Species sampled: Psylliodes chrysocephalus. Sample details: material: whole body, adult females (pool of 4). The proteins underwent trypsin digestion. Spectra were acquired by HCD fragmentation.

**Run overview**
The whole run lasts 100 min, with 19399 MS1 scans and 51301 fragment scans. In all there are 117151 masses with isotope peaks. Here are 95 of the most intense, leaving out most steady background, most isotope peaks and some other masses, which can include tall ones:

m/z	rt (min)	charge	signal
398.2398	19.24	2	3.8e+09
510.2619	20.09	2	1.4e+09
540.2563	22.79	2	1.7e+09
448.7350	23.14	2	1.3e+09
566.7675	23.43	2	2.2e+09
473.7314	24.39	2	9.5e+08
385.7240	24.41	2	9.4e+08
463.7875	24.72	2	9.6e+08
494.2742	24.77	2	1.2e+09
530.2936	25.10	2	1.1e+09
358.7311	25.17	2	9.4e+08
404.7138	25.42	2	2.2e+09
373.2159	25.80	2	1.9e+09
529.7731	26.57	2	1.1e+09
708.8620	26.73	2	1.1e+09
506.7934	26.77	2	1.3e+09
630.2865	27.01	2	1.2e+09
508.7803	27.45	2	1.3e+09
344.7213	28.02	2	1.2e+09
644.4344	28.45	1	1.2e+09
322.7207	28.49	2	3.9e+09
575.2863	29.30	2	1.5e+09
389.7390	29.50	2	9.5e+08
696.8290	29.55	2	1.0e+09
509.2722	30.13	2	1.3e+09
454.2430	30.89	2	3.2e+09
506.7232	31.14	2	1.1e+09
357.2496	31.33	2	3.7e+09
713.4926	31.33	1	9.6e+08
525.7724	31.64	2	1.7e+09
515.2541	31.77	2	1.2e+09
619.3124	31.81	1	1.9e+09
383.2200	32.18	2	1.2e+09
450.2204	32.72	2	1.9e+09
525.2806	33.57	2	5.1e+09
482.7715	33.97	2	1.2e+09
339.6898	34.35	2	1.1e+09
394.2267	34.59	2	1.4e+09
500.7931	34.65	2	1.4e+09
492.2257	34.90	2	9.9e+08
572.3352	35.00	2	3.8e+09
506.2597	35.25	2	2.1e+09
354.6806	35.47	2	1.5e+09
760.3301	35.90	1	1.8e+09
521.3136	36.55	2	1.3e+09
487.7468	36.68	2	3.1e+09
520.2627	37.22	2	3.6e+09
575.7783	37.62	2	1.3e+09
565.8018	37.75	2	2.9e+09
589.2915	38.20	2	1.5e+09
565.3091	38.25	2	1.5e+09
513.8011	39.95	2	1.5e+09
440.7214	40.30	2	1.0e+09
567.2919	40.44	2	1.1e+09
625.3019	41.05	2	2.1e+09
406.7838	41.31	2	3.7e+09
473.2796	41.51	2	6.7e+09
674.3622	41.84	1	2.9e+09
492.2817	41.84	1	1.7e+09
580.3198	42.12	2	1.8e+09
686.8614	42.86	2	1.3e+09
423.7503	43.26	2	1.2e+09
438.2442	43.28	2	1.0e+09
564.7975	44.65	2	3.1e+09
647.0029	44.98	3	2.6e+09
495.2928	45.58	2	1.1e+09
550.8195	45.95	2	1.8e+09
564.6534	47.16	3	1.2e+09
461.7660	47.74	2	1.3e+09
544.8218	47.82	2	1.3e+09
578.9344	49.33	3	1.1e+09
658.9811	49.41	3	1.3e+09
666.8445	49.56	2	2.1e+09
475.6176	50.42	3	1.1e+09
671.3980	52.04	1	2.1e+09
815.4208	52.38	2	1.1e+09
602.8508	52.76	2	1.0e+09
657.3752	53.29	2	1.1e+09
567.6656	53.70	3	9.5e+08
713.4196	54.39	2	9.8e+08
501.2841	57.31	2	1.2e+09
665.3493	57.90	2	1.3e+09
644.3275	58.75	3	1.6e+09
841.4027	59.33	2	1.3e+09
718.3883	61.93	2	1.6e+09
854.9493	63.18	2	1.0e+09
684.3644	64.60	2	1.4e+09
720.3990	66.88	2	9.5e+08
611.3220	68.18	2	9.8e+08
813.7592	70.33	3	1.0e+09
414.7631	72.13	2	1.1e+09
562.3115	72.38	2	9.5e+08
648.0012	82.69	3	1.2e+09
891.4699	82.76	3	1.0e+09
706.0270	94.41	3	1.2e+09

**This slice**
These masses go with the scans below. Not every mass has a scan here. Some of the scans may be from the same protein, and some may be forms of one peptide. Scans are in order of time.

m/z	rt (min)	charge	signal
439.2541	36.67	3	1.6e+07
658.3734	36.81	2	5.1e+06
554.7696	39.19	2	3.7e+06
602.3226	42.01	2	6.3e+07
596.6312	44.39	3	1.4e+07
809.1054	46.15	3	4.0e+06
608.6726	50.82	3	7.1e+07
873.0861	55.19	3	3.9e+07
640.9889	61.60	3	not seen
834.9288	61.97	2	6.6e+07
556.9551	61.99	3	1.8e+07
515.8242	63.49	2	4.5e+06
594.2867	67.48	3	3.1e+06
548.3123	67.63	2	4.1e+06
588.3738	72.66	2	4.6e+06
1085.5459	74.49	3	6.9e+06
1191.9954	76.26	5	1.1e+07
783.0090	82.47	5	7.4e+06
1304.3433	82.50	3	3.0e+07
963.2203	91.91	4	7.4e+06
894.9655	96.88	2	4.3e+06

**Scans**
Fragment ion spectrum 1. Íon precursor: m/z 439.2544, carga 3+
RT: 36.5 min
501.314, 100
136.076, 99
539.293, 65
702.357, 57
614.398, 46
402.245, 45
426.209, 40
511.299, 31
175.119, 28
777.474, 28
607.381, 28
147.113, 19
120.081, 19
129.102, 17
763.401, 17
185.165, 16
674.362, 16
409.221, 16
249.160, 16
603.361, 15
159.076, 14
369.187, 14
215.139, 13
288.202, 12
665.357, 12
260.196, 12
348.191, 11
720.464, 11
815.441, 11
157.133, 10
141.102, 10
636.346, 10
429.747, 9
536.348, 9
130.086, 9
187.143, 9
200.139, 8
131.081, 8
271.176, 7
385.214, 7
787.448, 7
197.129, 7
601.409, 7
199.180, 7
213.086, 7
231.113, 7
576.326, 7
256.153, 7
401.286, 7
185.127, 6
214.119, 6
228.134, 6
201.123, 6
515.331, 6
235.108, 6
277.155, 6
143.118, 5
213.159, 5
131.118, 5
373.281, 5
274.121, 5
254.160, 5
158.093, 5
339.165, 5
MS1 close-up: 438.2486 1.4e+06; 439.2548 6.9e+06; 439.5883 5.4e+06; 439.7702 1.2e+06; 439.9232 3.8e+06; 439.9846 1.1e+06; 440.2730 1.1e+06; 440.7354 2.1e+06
Shortlist:
- RPDGIYIVNLR, probability 99%
Source protein: Small ribosomal subunit protein uS2 (PSYICH_LOCUS10625, A0A9P0GHB9)
Annotation: {"501.31": "y4", "136.08": "imm. Y", "539.29": "b5", "702.36": "b6", "614.40": "y5", "402.25": "y3", "426.21": "b4", "511.30": "a5", "175.12": "y1", "185.17": "int. IV-CO", "674.36": "a6", "249.16": "int. IY-CO", "369.19": "b3", "288.20": "y2", "815.44": "b7", "200.14": "int. NL-CO", "271.18": "y2-NH3", "787.45": "a7", "213.09": "int. PD", "214.12": "int. VN", "228.13": "int. NL", "277.16": "int. IY", "213.16": "int. IV", "254.16": "b2", "158.09": "y1-NH3"}

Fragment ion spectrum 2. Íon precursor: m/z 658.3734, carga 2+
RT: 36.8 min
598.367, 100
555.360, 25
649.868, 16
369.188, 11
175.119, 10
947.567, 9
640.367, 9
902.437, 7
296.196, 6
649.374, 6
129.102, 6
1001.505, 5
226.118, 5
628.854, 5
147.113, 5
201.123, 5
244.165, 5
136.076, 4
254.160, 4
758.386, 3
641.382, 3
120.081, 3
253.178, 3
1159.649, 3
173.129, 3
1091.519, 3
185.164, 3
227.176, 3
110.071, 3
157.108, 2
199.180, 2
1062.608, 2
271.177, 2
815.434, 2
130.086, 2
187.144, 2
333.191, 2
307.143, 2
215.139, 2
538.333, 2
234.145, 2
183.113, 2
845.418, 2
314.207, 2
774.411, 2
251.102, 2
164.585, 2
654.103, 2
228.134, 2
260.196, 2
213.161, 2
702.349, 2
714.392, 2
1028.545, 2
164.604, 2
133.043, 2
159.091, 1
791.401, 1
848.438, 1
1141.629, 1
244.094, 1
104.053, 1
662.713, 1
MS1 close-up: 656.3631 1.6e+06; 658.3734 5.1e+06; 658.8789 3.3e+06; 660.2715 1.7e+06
Same neutral mass as scan 1, in a different charge state and at about the same time. Shared peaks include scan 1's b2, b3, b6, b7 and y1.
Shortlist:
- RPDGIYIVNLR, probability 90%
Source protein: Small ribosomal subunit protein uS2 (PSYICH_LOCUS10625, A0A9P0GHB9)
Annotation: {"649.87": "prec-NH3++", "369.19": "b3", "175.12": "y1", "947.57": "y8", "649.37": "prec-H2O++", "136.08": "imm. Y", "254.16": "b2", "1159.65": "y10", "157.11": "y1-H2O", "1062.61": "y9", "271.18": "y2-NH3", "815.43": "b7", "702.35": "b6", "1028.55": "b9", "1141.63": "b10"}
Probable second peptide in the scan: VTIVGSPEAQWK (2+, m/z 657.86): y1 147.11, b2 201.12, b3 314.21, y2 333.19, y6 758.39, y7 845.42, y8 902.44, y9 1001.51

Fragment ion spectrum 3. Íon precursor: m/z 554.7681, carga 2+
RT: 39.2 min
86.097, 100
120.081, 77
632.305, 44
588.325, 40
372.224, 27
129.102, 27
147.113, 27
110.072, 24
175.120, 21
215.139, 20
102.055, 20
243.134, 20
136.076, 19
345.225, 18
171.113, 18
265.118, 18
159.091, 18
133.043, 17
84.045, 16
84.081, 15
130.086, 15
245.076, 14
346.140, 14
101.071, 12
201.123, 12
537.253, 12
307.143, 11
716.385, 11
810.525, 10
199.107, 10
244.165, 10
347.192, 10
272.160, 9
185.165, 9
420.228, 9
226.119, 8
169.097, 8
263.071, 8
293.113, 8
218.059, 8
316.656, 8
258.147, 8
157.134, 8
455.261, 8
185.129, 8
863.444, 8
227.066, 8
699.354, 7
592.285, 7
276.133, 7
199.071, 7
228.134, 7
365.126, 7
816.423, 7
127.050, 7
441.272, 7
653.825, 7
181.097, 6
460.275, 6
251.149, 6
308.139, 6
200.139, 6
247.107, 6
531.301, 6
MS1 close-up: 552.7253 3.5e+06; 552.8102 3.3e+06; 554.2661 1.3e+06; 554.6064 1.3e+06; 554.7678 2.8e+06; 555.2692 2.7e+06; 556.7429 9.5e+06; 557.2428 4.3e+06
Shortlist:
- EYALPDIC(cam)K, probability 65%
- EDFQGWAVR selected as M+1, probability 20%
More than one sequence is compatible with the scan.
Source protein: Uncharacterized protein (PSYICH_LOCUS13416, A0A9P0GKE2), if the peptide is right
Annotation (top candidate): {"86.10": "imm. L/I", "632.31": "y5", "129.10": "y1-H2O", "147.11": "y1", "102.06": "a1", "136.08": "imm. Y", "265.12": "a2", "133.04": "imm. C(cam)", "84.05": "imm. E-H2O", "84.08": "imm. K-NH3", "130.09": "y1-NH3", "346.14": "b3-H2O", "307.14": "y2", "420.23": "y3", "293.11": "b2", "316.66": "y5++", "816.42": "y7", "308.14": "y5-NH3++"}

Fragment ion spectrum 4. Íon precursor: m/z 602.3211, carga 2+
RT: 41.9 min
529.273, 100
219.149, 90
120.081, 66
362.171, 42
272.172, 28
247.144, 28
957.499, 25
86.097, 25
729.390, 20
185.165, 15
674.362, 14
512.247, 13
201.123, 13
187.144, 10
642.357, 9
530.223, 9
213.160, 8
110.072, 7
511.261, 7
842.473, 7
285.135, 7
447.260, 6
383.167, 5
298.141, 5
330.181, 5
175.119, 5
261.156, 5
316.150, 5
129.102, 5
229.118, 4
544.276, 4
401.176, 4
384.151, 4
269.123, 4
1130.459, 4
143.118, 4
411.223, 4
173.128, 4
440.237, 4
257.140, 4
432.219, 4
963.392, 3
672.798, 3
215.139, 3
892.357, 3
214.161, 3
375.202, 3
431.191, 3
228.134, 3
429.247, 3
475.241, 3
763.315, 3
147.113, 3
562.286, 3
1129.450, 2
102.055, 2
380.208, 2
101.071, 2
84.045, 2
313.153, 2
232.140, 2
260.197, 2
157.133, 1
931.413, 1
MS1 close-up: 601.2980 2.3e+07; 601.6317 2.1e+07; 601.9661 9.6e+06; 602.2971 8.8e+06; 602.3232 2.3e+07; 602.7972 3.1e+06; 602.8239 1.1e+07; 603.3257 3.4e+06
Shortlist:
- FVDISIPGNNK, probability 99%
Source protein: Small ribosomal subunit protein uS2 (PSYICH_LOCUS10625, A0A9P0GHB9)
Annotation: {"529.27": "y5", "219.15": "a2", "120.08": "imm. F", "362.17": "b3", "247.14": "b2", "957.50": "y9", "86.10": "imm. L/I", "729.39": "y7", "512.25": "y5-NH3", "201.12": "int. IS", "642.36": "y6", "842.47": "y8", "383.17": "int. PGNN", "298.14": "int. DIS-H2O", "261.16": "y2", "316.15": "int. DIS", "129.10": "y1-H2O", "229.12": "int. DI", "544.28": "b5-H2O", "269.12": "int. PGN", "173.13": "int. IS-CO", "432.22": "y4", "375.20": "y3", "147.11": "y1", "562.29": "b5"}

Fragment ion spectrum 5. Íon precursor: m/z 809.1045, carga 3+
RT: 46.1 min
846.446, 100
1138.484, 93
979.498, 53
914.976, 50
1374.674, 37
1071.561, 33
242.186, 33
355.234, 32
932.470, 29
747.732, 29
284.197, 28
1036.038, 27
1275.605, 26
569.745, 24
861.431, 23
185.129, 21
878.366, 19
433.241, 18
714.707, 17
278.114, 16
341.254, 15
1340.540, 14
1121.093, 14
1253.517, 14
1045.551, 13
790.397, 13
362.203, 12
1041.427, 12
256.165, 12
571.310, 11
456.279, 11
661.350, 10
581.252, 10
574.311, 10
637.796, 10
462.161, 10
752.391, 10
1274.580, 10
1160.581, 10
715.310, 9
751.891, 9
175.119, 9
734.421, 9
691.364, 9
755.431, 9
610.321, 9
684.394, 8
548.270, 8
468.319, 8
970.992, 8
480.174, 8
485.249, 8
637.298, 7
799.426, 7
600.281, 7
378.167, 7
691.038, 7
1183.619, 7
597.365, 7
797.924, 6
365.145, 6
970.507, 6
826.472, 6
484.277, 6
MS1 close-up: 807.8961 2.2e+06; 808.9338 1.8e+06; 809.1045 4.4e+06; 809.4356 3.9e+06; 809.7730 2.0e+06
Shortlist:
- AIVAIEHPGEVFVISSRPYGQR, probability 90%
Source protein: Small ribosomal subunit protein uS2 (PSYICH_LOCUS10625, A0A9P0GHB9)
Annotation: {"846.45": "y15++", "979.50": "y17++", "914.98": "y16++", "1071.56": "y19++", "355.23": "b4", "932.47": "y8-H2O", "747.73": "y20+++", "284.20": "b3", "1036.04": "y18++", "185.13": "b2", "714.71": "y19+++", "1121.09": "y20++", "1045.55": "y9-H2O", "175.12": "y1", "734.42": "b7", "468.32": "b5", "970.99": "y17-NH3++", "597.37": "b6", "797.92": "y14++"}

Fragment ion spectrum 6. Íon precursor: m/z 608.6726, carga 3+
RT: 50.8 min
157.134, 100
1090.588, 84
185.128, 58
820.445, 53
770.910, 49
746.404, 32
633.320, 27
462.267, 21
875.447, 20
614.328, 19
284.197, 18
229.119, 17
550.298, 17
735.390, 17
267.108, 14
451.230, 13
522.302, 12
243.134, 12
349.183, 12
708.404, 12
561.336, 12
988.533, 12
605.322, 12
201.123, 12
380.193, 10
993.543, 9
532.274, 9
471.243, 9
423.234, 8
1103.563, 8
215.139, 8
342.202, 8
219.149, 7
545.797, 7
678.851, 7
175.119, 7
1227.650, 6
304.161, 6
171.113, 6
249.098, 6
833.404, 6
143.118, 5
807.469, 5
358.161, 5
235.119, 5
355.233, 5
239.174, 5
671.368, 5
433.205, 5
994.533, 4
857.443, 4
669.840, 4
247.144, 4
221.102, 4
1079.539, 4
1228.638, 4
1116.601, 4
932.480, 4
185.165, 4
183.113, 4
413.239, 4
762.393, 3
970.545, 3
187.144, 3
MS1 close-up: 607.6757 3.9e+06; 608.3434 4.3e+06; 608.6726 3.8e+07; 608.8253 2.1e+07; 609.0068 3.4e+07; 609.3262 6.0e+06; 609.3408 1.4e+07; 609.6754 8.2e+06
Compared with scan 5, the neutral mass is about 601.30 Da lighter. The peaks in common include that scan's b2, b3, b4 and y1. Moved by the same mass, divided by the ion's charge: that scan's y15++ to 545.80 (y10++ here), y16++ to 614.33 (y11++ here), y17++ to 678.85 (y12++ here), y18++ to 735.39 (y13++ here), y19++ to 770.91 (y14++ here).
Shortlist:
- AIVAIEHPGEVFVISSR, probability 99%
Source protein: Small ribosomal subunit protein uS2 (PSYICH_LOCUS10625, A0A9P0GHB9)
Annotation: {"157.13": "a2", "1090.59": "y10", "185.13": "b2", "820.45": "y15++", "770.91": "y14++", "462.27": "y4", "614.33": "y11++", "284.20": "b3", "229.12": "int. EV", "735.39": "y13++", "267.11": "int. EH", "451.23": "int. AIEH", "243.13": "int. IE", "349.18": "y3", "708.40": "y6", "561.34": "y5", "605.32": "y11-H2O++", "201.12": "int. IS", "380.19": "int. IEH", "993.54": "y9", "215.14": "int. IE-CO", "219.15": "int. VF-CO", "545.80": "y10++", "678.85": "y12++", "175.12": "y1", "1227.65": "y11", "171.11": "int. VA", "249.10": "int. EH-H2O", "143.12": "int. VA-CO", "807.47": "y7", "235.12": "int. HP", "355.23": "b4", "433.21": "int. GEVF", "669.84": "y12-H2O++", "247.14": "int. VF", "1116.60": "b11", "183.11": "int. IS-H2O", "413.24": "int. VAIE", "762.39": "y14-NH3++"}

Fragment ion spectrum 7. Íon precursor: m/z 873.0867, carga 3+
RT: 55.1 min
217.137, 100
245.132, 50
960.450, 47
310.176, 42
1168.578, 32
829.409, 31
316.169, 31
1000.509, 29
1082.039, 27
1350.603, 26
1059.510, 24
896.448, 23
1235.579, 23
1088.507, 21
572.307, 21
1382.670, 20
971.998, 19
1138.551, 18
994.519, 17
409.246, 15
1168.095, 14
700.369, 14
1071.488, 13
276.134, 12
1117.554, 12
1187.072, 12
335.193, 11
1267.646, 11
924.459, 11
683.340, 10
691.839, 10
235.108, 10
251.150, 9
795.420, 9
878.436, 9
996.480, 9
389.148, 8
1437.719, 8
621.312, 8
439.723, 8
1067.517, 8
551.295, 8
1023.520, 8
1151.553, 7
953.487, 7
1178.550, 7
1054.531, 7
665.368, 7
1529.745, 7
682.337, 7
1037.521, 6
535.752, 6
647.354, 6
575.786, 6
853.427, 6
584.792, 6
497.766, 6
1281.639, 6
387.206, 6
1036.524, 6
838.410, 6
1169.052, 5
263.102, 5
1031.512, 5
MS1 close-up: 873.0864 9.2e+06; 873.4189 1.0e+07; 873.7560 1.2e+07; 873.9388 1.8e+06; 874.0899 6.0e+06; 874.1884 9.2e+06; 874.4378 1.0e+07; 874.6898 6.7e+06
Shortlist:
- MLAAGTHLGTTNVDFQMEQYVYK, probability 99%
Source protein: Small ribosomal subunit protein uS2 (PSYICH_LOCUS10625, A0A9P0GHB9)
Annotation: {"217.14": "a2", "245.13": "b2", "960.45": "y7", "310.18": "y2", "1168.58": "b12", "829.41": "y6", "316.17": "b3", "1350.60": "y10", "1235.58": "y9", "1088.51": "y8", "572.31": "y4", "1382.67": "b14", "409.25": "y3", "700.37": "y5", "1071.49": "y8-NH3", "276.13": "int. FQ", "1187.07": "y21++", "1267.65": "b13", "683.34": "y5-NH3", "691.84": "b14++", "235.11": "int. DF-CO", "251.15": "int. HL", "795.42": "b8", "389.15": "int. QME", "1151.55": "y20++", "953.49": "b10", "1178.55": "y21-NH3++", "1054.53": "b11", "1529.75": "b15", "682.34": "b7", "1037.52": "b11-H2O M+1", "535.75": "y8-H2O++", "575.79": "b12-H2O++", "584.79": "b12++", "387.21": "b4", "1036.52": "b11-H2O", "263.10": "int. DF"}

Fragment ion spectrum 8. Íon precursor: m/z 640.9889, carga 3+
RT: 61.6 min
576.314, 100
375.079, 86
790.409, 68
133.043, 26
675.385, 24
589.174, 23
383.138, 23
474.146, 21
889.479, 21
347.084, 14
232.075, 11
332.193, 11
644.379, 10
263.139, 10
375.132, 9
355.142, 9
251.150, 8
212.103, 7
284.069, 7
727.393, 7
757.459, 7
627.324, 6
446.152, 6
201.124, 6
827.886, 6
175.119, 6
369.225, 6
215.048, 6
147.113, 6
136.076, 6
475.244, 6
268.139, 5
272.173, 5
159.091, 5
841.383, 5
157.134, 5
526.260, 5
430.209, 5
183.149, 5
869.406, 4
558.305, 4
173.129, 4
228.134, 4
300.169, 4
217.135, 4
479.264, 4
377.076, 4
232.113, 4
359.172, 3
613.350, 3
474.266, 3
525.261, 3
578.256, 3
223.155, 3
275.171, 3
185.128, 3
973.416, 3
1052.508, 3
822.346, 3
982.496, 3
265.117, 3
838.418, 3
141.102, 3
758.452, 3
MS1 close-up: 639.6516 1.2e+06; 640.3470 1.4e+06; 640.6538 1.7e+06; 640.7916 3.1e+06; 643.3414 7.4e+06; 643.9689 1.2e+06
Shortlist: no peptide assigned
Part of the spectrum fits: C(cam)AC(cam)VDVPFGGAK (2+, m/z 640.79): y1 147.11, b2 232.08, y3 275.17, y4 332.19, y5 479.26, y6 576.31, y7 675.39, y8 790.41, y9 889.48

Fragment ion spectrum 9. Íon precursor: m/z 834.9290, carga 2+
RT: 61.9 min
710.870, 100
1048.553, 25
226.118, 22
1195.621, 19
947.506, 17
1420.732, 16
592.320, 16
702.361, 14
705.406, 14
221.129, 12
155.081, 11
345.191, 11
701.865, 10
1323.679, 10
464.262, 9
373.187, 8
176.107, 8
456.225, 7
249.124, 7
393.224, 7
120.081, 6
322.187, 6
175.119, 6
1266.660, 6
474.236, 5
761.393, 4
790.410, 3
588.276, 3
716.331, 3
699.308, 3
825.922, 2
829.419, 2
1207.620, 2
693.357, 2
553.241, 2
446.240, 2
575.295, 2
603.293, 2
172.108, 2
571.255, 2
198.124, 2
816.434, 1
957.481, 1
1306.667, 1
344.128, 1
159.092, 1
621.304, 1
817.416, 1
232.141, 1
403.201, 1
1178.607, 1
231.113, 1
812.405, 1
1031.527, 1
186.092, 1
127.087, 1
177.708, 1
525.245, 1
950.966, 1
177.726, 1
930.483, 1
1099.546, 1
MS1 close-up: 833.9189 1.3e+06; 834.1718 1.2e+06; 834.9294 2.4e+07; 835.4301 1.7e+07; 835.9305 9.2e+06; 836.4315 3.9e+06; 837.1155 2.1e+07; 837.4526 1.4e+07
Shortlist:
- FTPGAFTNQIQAAFR, probability 99%
Source protein: Small ribosomal subunit protein uS2 (PSYICH_LOCUS10625, A0A9P0GHB9)
Annotation: {"710.87": "y13++", "1048.55": "y9", "226.12": "int. PGA", "1195.62": "y10", "947.51": "y8", "1420.73": "y13", "592.32": "y5", "702.36": "y13-NH3++", "705.41": "y6", "221.13": "a2", "155.08": "int. PG", "701.87": "y13-H2O++", "1323.68": "y12", "464.26": "y4", "373.19": "int. PGAF", "456.23": "b5-H2O", "249.12": "b2", "393.22": "y3", "120.08": "imm. F", "322.19": "y2", "175.12": "y1", "1266.66": "y11", "474.24": "b5", "761.39": "y14++", "588.28": "int. PGAFTN", "825.92": "prec-H2O++", "446.24": "a5", "575.30": "y5-NH3", "603.29": "b6-H2O", "816.43": "y7-NH3", "621.30": "b6", "403.20": "b4", "231.11": "b2-H2O", "1031.53": "y9-NH3", "127.09": "int. PG-CO", "930.48": "y8-NH3"}

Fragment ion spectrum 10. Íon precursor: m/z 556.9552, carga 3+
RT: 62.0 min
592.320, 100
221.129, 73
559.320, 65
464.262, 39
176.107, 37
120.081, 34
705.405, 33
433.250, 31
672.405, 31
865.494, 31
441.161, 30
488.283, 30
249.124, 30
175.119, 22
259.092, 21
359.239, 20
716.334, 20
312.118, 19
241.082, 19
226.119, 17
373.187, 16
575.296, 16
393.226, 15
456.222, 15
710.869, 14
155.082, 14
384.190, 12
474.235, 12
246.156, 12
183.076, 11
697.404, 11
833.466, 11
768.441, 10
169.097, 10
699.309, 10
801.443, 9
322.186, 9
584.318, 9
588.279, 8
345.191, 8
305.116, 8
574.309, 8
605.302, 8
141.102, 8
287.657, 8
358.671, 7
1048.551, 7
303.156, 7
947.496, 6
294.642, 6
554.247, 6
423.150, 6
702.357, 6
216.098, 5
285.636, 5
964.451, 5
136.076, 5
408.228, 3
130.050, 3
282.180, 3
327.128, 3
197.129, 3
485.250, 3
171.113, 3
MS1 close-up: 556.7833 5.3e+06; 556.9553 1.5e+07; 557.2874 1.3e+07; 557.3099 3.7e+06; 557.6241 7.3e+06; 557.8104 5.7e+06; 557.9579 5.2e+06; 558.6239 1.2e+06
Same neutral mass as scan 9, in a different charge state and at about the same time. The peaks in common include scan 9's y1, y2, y3, y4, y5, y6, y9 and y13++.
Shortlist:
- FTPGAFTNQIQAAFR, probability 99%
Source protein: Small ribosomal subunit protein uS2 (PSYICH_LOCUS10625, A0A9P0GHB9)
Annotation: {"592.32": "y5", "221.13": "a2", "464.26": "y4", "120.08": "imm. F", "705.41": "y6", "249.12": "b2", "175.12": "y1", "226.12": "int. PGA", "373.19": "int. PGAF", "575.30": "y5-NH3", "393.23": "y3", "456.22": "b5-H2O", "710.87": "y13++", "155.08": "int. PG", "474.24": "b5", "833.47": "y7", "322.19": "y2", "588.28": "int. PGAFTN", "1048.55": "y9", "702.36": "y13-NH3++", "216.10": "int. TN", "964.45": "b9"}

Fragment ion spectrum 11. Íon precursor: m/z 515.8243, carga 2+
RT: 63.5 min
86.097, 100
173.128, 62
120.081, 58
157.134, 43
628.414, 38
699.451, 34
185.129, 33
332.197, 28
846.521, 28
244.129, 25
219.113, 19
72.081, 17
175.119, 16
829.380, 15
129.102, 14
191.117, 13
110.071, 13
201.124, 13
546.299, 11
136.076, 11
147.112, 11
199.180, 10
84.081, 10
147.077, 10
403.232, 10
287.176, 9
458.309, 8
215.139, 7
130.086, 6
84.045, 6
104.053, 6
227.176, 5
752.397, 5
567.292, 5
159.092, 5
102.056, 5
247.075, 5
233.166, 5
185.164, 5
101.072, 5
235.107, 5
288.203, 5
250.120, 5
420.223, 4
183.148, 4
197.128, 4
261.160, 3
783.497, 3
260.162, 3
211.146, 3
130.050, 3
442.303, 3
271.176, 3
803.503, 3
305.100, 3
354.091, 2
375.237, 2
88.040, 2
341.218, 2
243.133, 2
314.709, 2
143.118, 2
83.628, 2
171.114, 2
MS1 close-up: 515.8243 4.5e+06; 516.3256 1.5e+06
Shortlist:
- ALFALGGIIR, probability 99%
Source protein: Nucleotide exchange factor Fes1 domain-containing protein (PSYICH_LOCUS277, A0A9P0G7A6)
Annotation: {"86.10": "imm. L/I", "120.08": "imm. F", "157.13": "a2", "628.41": "y6", "699.45": "y7", "185.13": "b2", "332.20": "b3", "846.52": "y8", "219.11": "int. FA", "175.12": "y1", "191.12": "int. FA-CO", "199.18": "int. II-CO", "403.23": "b4", "458.31": "y4", "227.18": "int. II", "233.17": "int. LF-CO", "288.20": "y2", "261.16": "int. LF", "271.18": "y2-NH3", "375.24": "a4", "341.22": "int. LGGI", "314.71": "y6++", "143.12": "int. LG-CO", "171.11": "int. LG"}

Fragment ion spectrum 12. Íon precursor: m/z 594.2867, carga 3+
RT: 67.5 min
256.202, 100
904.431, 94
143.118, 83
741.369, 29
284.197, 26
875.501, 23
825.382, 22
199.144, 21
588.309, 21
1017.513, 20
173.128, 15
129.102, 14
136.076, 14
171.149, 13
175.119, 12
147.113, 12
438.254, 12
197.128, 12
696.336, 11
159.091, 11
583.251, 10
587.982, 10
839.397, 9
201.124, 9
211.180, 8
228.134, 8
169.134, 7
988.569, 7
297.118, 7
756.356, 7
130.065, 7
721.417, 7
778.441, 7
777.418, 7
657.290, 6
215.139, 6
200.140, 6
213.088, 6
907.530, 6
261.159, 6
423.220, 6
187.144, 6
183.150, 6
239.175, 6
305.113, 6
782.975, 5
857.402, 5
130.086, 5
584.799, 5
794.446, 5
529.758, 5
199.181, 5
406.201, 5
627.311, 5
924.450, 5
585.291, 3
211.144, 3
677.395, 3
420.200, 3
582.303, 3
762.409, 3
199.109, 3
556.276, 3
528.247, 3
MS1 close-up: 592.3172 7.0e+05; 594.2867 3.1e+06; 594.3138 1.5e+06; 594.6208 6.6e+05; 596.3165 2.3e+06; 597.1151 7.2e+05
Shortlist:
- VPPDFAETVELC(cam)FEK, probability 99%
Source protein: Amino acid transporter transmembrane domain-containing protein (PSYICH_LOCUS1111, A0A9P0CFM4)
Annotation: {"825.38": "y6", "129.10": "y1-H2O", "147.11": "y1", "197.13": "b2", "696.34": "y5", "583.25": "y4", "839.40": "b8-H2O", "169.13": "a2", "756.36": "b7", "423.22": "y3", "857.40": "b8", "130.09": "y1-NH3", "406.20": "y3-NH3", "627.31": "b6", "924.45": "y7", "556.28": "b5"}

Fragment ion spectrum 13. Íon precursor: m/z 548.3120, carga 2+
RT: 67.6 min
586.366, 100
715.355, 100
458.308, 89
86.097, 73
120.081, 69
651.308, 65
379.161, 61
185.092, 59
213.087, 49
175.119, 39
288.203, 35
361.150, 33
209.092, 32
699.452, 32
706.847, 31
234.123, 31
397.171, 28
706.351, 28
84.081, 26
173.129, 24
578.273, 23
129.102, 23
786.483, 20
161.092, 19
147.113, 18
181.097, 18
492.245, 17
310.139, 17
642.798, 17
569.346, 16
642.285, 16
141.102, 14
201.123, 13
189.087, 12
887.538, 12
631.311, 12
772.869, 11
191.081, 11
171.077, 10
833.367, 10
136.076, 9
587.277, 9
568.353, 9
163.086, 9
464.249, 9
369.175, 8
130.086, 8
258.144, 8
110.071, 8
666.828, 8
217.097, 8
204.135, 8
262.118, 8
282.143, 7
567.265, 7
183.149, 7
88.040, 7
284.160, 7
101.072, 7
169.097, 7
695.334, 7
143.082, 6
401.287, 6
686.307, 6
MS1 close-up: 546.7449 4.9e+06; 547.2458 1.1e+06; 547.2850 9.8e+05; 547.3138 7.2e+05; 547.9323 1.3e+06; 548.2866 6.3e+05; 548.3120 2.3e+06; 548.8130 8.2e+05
Shortlist:
- (pyro)-QPTSLQGLLR, probability 99%
Source protein: Nucleotide exchange factor Fes1 domain-containing protein (PSYICH_LOCUS277, A0A9P0G7A6)
Annotation: {"586.37": "y5", "458.31": "y4", "86.10": "imm. L/I", "379.16": "b4-H2O", "175.12": "y1", "288.20": "y2", "209.09": "b2", "699.45": "y6", "397.17": "b4", "173.13": "int. SL-CO", "786.48": "y7", "161.09": "int. TS-CO", "181.10": "a2", "492.25": "b5-H2O", "310.14": "b3", "201.12": "int. SL", "189.09": "int. TS", "887.54": "y8", "191.08": "b2-H2O", "171.08": "int. TS-H2O", "369.18": "a4", "282.14": "a3", "101.07": "imm. Q", "695.33": "b7", "401.29": "y3"}

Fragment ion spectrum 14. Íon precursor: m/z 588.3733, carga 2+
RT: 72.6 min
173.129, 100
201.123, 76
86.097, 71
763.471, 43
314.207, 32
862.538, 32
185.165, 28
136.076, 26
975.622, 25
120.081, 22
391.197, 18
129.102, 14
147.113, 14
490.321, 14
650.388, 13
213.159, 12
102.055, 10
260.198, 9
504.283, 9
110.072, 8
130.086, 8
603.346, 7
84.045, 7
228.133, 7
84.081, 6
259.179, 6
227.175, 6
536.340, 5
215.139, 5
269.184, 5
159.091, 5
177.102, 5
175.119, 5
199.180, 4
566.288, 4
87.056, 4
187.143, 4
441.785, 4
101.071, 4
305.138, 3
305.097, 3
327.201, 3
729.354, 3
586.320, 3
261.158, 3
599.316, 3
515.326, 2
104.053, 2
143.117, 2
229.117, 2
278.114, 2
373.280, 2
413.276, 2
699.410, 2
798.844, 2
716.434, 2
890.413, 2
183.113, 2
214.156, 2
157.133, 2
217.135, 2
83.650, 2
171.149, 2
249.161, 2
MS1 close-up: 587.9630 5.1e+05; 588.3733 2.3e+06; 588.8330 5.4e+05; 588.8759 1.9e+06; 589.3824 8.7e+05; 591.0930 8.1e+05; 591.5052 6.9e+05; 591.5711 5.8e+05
Shortlist:
- SLLVLNYLIK, probability 99%
Source protein: ENTH domain-containing protein (PSYICH_LOCUS14337, A0A9P0D4Z6)
Annotation: {"173.13": "a2", "201.12": "b2", "86.10": "imm. L/I", "763.47": "y6", "314.21": "b3", "862.54": "y7", "185.17": "int. LV-CO", "136.08": "imm. Y", "975.62": "y8", "391.20": "int. LNY", "129.10": "y1-H2O", "147.11": "y1", "650.39": "y5", "213.16": "int. LV", "260.20": "y2", "504.28": "int. LNYL", "130.09": "y1-NH3", "228.13": "int. LN", "84.08": "imm. K-NH3", "227.18": "int. LL", "536.34": "y4", "199.18": "int. LL-CO", "87.06": "imm. N", "327.20": "int. VLN", "278.11": "int. NY", "373.28": "y3", "413.28": "b4", "183.11": "b2-H2O"}

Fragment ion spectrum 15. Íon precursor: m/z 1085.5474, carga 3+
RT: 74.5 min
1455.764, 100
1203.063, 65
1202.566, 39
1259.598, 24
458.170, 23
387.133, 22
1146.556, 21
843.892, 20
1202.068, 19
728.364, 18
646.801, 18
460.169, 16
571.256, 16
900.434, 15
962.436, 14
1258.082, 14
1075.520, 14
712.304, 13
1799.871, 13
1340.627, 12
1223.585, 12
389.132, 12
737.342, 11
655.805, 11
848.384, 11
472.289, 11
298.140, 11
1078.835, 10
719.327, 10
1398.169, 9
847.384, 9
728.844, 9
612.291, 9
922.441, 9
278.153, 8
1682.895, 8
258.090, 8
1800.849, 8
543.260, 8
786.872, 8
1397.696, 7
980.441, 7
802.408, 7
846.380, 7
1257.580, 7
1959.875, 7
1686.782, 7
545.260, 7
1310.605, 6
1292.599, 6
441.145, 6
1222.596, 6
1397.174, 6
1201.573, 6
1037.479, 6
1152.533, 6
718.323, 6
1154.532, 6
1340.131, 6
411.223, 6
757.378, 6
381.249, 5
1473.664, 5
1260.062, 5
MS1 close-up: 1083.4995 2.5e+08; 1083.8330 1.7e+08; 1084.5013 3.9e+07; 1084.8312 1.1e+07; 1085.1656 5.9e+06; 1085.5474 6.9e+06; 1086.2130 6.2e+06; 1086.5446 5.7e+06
Shortlist:
- PSFDHQPITEASYVNIPVIALC(cam)NTDSPLR, probability 99%
Source protein: Small ribosomal subunit protein uS2 (PSYICH_LOCUS10625, A0A9P0GHB9)
Annotation: {"1455.76": "y13", "1146.56": "y10", "843.89": "b15++", "646.80": "b12-H2O++", "900.43": "b16++", "962.44": "y8", "1075.52": "y9", "712.30": "b6", "1799.87": "b16", "737.34": "b13++", "655.81": "b12++", "472.29": "y4", "612.29": "b11++", "922.44": "b8", "1682.90": "y15", "786.87": "b14++", "802.41": "y7", "1686.78": "b15", "1310.61": "b12", "1292.60": "b12-H2O", "1152.53": "b10", "381.25": "int. PVIA", "1473.66": "b13"}

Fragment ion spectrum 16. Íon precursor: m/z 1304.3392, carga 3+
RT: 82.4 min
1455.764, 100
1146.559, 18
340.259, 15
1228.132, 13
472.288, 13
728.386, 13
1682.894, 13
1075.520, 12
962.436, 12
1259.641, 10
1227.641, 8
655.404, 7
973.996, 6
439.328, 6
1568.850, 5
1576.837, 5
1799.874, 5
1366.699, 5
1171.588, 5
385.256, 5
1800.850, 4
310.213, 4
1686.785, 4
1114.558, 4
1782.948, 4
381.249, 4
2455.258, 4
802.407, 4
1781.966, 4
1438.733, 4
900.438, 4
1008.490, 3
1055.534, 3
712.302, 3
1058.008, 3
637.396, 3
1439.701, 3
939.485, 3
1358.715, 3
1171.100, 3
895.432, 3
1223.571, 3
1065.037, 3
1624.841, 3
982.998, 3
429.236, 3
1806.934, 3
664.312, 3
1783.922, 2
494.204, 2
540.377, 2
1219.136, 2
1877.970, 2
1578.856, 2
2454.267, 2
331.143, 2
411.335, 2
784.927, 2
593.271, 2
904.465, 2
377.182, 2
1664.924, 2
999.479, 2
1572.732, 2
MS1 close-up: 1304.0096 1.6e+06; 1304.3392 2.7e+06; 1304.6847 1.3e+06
Shortlist:
- LLIVTDPSFDHQPITEASYVNIPVIALC(cam)NTDSPLR selected as M+2, probability 90%
- LLIVTDPSFDHQPITEASYVN(deam)IPVIALC(cam)NTDSPLR selected as M+1, probability 5%
The extra dalton could be deamidation or an isotope peak.
Source protein: Small ribosomal subunit protein uS2 (PSYICH_LOCUS10625, A0A9P0GHB9)
Annotation (top candidate): {"1455.76": "y13", "1146.56": "y10", "340.26": "b3", "1228.13": "b22++ M+1", "472.29": "y4", "728.39": "y13++", "1682.89": "y15", "1075.52": "y9", "962.44": "y8", "1259.64": "y11", "1227.64": "b22++", "655.40": "b6", "974.00": "b18-H2O++", "439.33": "b4", "1568.85": "y14", "1576.84": "b14", "1366.70": "b12", "385.26": "y3", "310.21": "int. IPV", "381.25": "int. PVIA", "2455.26": "b22 M+1", "802.41": "y7", "1781.97": "y16", "1438.73": "y13-NH3", "1055.53": "b19-H2O++", "712.30": "int. PSFDHQ", "637.40": "b6-H2O", "939.49": "b17++", "1358.72": "y12", "1171.10": "b21++", "983.00": "b18++", "429.24": "int. IVTD", "1806.93": "b16", "540.38": "b5", "1877.97": "b17", "2454.27": "b22", "411.34": "a4", "784.93": "y14++", "377.18": "int. YVN"}

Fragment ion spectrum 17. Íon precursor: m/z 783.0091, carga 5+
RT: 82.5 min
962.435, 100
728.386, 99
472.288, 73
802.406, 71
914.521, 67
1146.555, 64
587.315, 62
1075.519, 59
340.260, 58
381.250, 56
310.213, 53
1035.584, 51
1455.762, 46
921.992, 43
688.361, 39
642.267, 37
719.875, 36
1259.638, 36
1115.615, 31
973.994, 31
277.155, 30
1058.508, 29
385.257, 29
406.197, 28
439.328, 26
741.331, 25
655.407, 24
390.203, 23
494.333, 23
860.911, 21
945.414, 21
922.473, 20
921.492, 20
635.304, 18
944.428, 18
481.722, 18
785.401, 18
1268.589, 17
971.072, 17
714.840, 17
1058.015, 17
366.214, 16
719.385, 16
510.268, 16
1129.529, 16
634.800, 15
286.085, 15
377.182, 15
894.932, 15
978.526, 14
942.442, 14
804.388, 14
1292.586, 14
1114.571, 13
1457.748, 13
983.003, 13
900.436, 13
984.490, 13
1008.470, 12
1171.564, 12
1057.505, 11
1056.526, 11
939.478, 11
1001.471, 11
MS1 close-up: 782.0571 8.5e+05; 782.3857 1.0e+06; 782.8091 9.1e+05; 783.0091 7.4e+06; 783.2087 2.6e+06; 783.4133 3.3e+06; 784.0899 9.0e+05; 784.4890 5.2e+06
Shortlist:
- LLIVTDPSFDHQPITEASYVNIPVIALC(cam)NTDSPLR selected as M+2, probability 85%
Source protein: Small ribosomal subunit protein uS2 (PSYICH_LOCUS10625, A0A9P0GHB9)
Annotation: {"962.44": "y8", "728.39": "y13++", "472.29": "y4", "802.41": "y7", "1146.56": "y10", "587.32": "y5", "1075.52": "y9", "340.26": "b3", "381.25": "int. PVIA", "310.21": "int. IPV", "1455.76": "y13", "688.36": "y6", "719.88": "y13-NH3++", "1259.64": "y11", "973.99": "b18-H2O++", "1058.51": "y9-H2O M+1", "385.26": "y3", "439.33": "b4", "655.41": "b6", "494.33": "int. PVIAL", "945.41": "y8-NH3", "944.43": "y8-H2O", "481.72": "y8++", "719.39": "y13-H2O++", "1129.53": "y10-NH3", "377.18": "int. YVN", "983.00": "b18++", "1057.51": "y9-H2O", "939.48": "b17++"}

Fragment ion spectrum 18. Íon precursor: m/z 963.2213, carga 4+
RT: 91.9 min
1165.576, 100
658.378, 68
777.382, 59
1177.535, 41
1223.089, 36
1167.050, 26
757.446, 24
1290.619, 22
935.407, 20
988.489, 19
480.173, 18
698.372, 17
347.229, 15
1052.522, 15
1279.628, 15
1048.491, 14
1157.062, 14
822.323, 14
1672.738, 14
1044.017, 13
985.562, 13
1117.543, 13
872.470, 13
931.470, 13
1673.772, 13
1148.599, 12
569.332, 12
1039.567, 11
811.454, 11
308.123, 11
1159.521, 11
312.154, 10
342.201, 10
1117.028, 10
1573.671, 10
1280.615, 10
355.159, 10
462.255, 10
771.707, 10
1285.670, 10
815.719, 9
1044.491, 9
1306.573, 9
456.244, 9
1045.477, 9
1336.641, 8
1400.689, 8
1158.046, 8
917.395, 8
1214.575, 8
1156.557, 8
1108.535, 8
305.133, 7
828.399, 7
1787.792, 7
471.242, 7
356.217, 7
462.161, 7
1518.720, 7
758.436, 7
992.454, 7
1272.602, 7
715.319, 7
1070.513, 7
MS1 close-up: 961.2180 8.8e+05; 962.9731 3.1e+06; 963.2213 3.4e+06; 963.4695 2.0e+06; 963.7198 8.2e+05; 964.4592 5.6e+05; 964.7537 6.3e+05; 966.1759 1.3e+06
Shortlist: none found

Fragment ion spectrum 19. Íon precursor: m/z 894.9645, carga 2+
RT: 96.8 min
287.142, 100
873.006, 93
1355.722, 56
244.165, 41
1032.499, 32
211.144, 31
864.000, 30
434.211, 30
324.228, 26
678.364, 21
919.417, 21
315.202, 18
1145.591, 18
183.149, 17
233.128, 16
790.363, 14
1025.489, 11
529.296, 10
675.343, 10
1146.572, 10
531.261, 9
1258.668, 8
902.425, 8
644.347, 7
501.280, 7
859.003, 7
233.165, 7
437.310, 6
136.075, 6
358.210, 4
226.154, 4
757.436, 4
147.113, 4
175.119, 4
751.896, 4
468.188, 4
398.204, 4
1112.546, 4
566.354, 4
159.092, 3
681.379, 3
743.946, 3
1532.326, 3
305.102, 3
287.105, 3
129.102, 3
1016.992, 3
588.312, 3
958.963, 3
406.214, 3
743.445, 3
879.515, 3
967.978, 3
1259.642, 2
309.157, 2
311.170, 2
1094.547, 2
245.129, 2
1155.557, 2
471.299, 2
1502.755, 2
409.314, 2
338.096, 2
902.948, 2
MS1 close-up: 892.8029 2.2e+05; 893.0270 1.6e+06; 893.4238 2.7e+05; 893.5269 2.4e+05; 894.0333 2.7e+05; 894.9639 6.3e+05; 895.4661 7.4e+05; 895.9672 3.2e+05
Shortlist:
- (ac)-MLFPLLLEDSSWAPK, probability 99%
Source protein: SHSP domain-containing protein (PSYICH_LOCUS5548, A0A9P0CRB6)
Annotation: {"287.14": "b2", "1355.72": "y12", "244.17": "y2", "1032.50": "y9", "211.14": "int. PL", "434.21": "b3", "324.23": "int. PLL", "678.36": "y12++", "919.42": "y8", "315.20": "y3", "1145.59": "y10", "183.15": "int. PL-CO", "790.36": "y7", "675.34": "y6", "531.26": "b4", "1258.67": "y11", "644.35": "b5", "501.28": "y4", "437.31": "int. PLLL", "358.21": "int. LFP", "226.15": "y2-H2O", "757.44": "b6", "147.11": "y1", "751.90": "y13++", "566.35": "int. PLLLE", "159.09": "imm. W", "681.38": "int. PLLLED", "129.10": "y1-H2O", "588.31": "y5", "406.21": "a3", "245.13": "int. FP", "471.30": "int. LFPL"}

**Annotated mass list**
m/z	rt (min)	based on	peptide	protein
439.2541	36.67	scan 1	RPDGIYIVNLR	Small ribosomal subunit protein uS2 (A0A9P0GHB9)
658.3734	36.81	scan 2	RPDGIYIVNLR	Small ribosomal subunit protein uS2 (A0A9P0GHB9)
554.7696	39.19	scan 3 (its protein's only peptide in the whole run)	EYALPDIC(cam)K (uncertain)	Uncharacterized protein (A0A9P0GKE2), if the peptide is right (rests on one peptide)
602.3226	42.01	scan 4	FVDISIPGNNK	Small ribosomal subunit protein uS2 (A0A9P0GHB9)
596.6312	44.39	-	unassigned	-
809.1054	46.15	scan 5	AIVAIEHPGEVFVISSRPYGQR	Small ribosomal subunit protein uS2 (A0A9P0GHB9)
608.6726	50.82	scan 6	AIVAIEHPGEVFVISSR	Small ribosomal subunit protein uS2 (A0A9P0GHB9)
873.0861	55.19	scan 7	MLAAGTHLGTTNVDFQMEQYVYK	Small ribosomal subunit protein uS2 (A0A9P0GHB9)
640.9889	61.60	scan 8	unassigned	-
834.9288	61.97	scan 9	FTPGAFTNQIQAAFR	Small ribosomal subunit protein uS2 (A0A9P0GHB9)
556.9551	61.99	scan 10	FTPGAFTNQIQAAFR	Small ribosomal subunit protein uS2 (A0A9P0GHB9)
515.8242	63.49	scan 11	ALFALGGIIR	Nucleotide exchange factor Fes1 domain-containing protein (A0A9P0G7A6)
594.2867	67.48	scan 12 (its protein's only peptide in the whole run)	VPPDFAETVELC(cam)FEK	Amino acid transporter transmembrane domain-containing protein (A0A9P0CFM4) (rests on one peptide)
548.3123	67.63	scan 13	(pyro)-QPTSLQGLLR	Nucleotide exchange factor Fes1 domain-containing protein (A0A9P0G7A6)
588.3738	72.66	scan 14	SLLVLNYLIK	ENTH domain-containing protein (A0A9P0D4Z6)
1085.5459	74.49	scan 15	PSFDHQPITEASYVNIPVIALC(cam)NTDSPLR	Small ribosomal subunit protein uS2 (A0A9P0GHB9)
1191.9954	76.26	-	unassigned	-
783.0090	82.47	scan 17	LLIVTDPSFDHQPITEASYVNIPVIALC(cam)NTDSPLR selected as M+2	Small ribosomal subunit protein uS2 (A0A9P0GHB9)
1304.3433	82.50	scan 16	LLIVTDPSFDHQPITEASYVNIPVIALC(cam)NTDSPLR selected as M+2	Small ribosomal subunit protein uS2 (A0A9P0GHB9)
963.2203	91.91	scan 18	unassigned	-
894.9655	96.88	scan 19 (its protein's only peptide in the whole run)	(ac)-MLFPLLLEDSSWAPK	SHSP domain-containing protein (A0A9P0CRB6) (rests on one peptide)

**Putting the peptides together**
- Scans 1, 2, 4, 5, 6, 7, 9, 10, 15, 16 and 17: 8 peptides of Small ribosomal subunit protein uS2 (PSYICH_LOCUS10625, A0A9P0GHB9). These scans cover residues 18-40, 42-52, 64-85, 103-117 and 121-166 of its 302 residues.
- Scans 11 and 13: 2 peptides of Nucleotide exchange factor Fes1 domain-containing protein (PSYICH_LOCUS277, A0A9P0G7A6). These scans cover residues 28-37 and 187-196 of its 331 residues.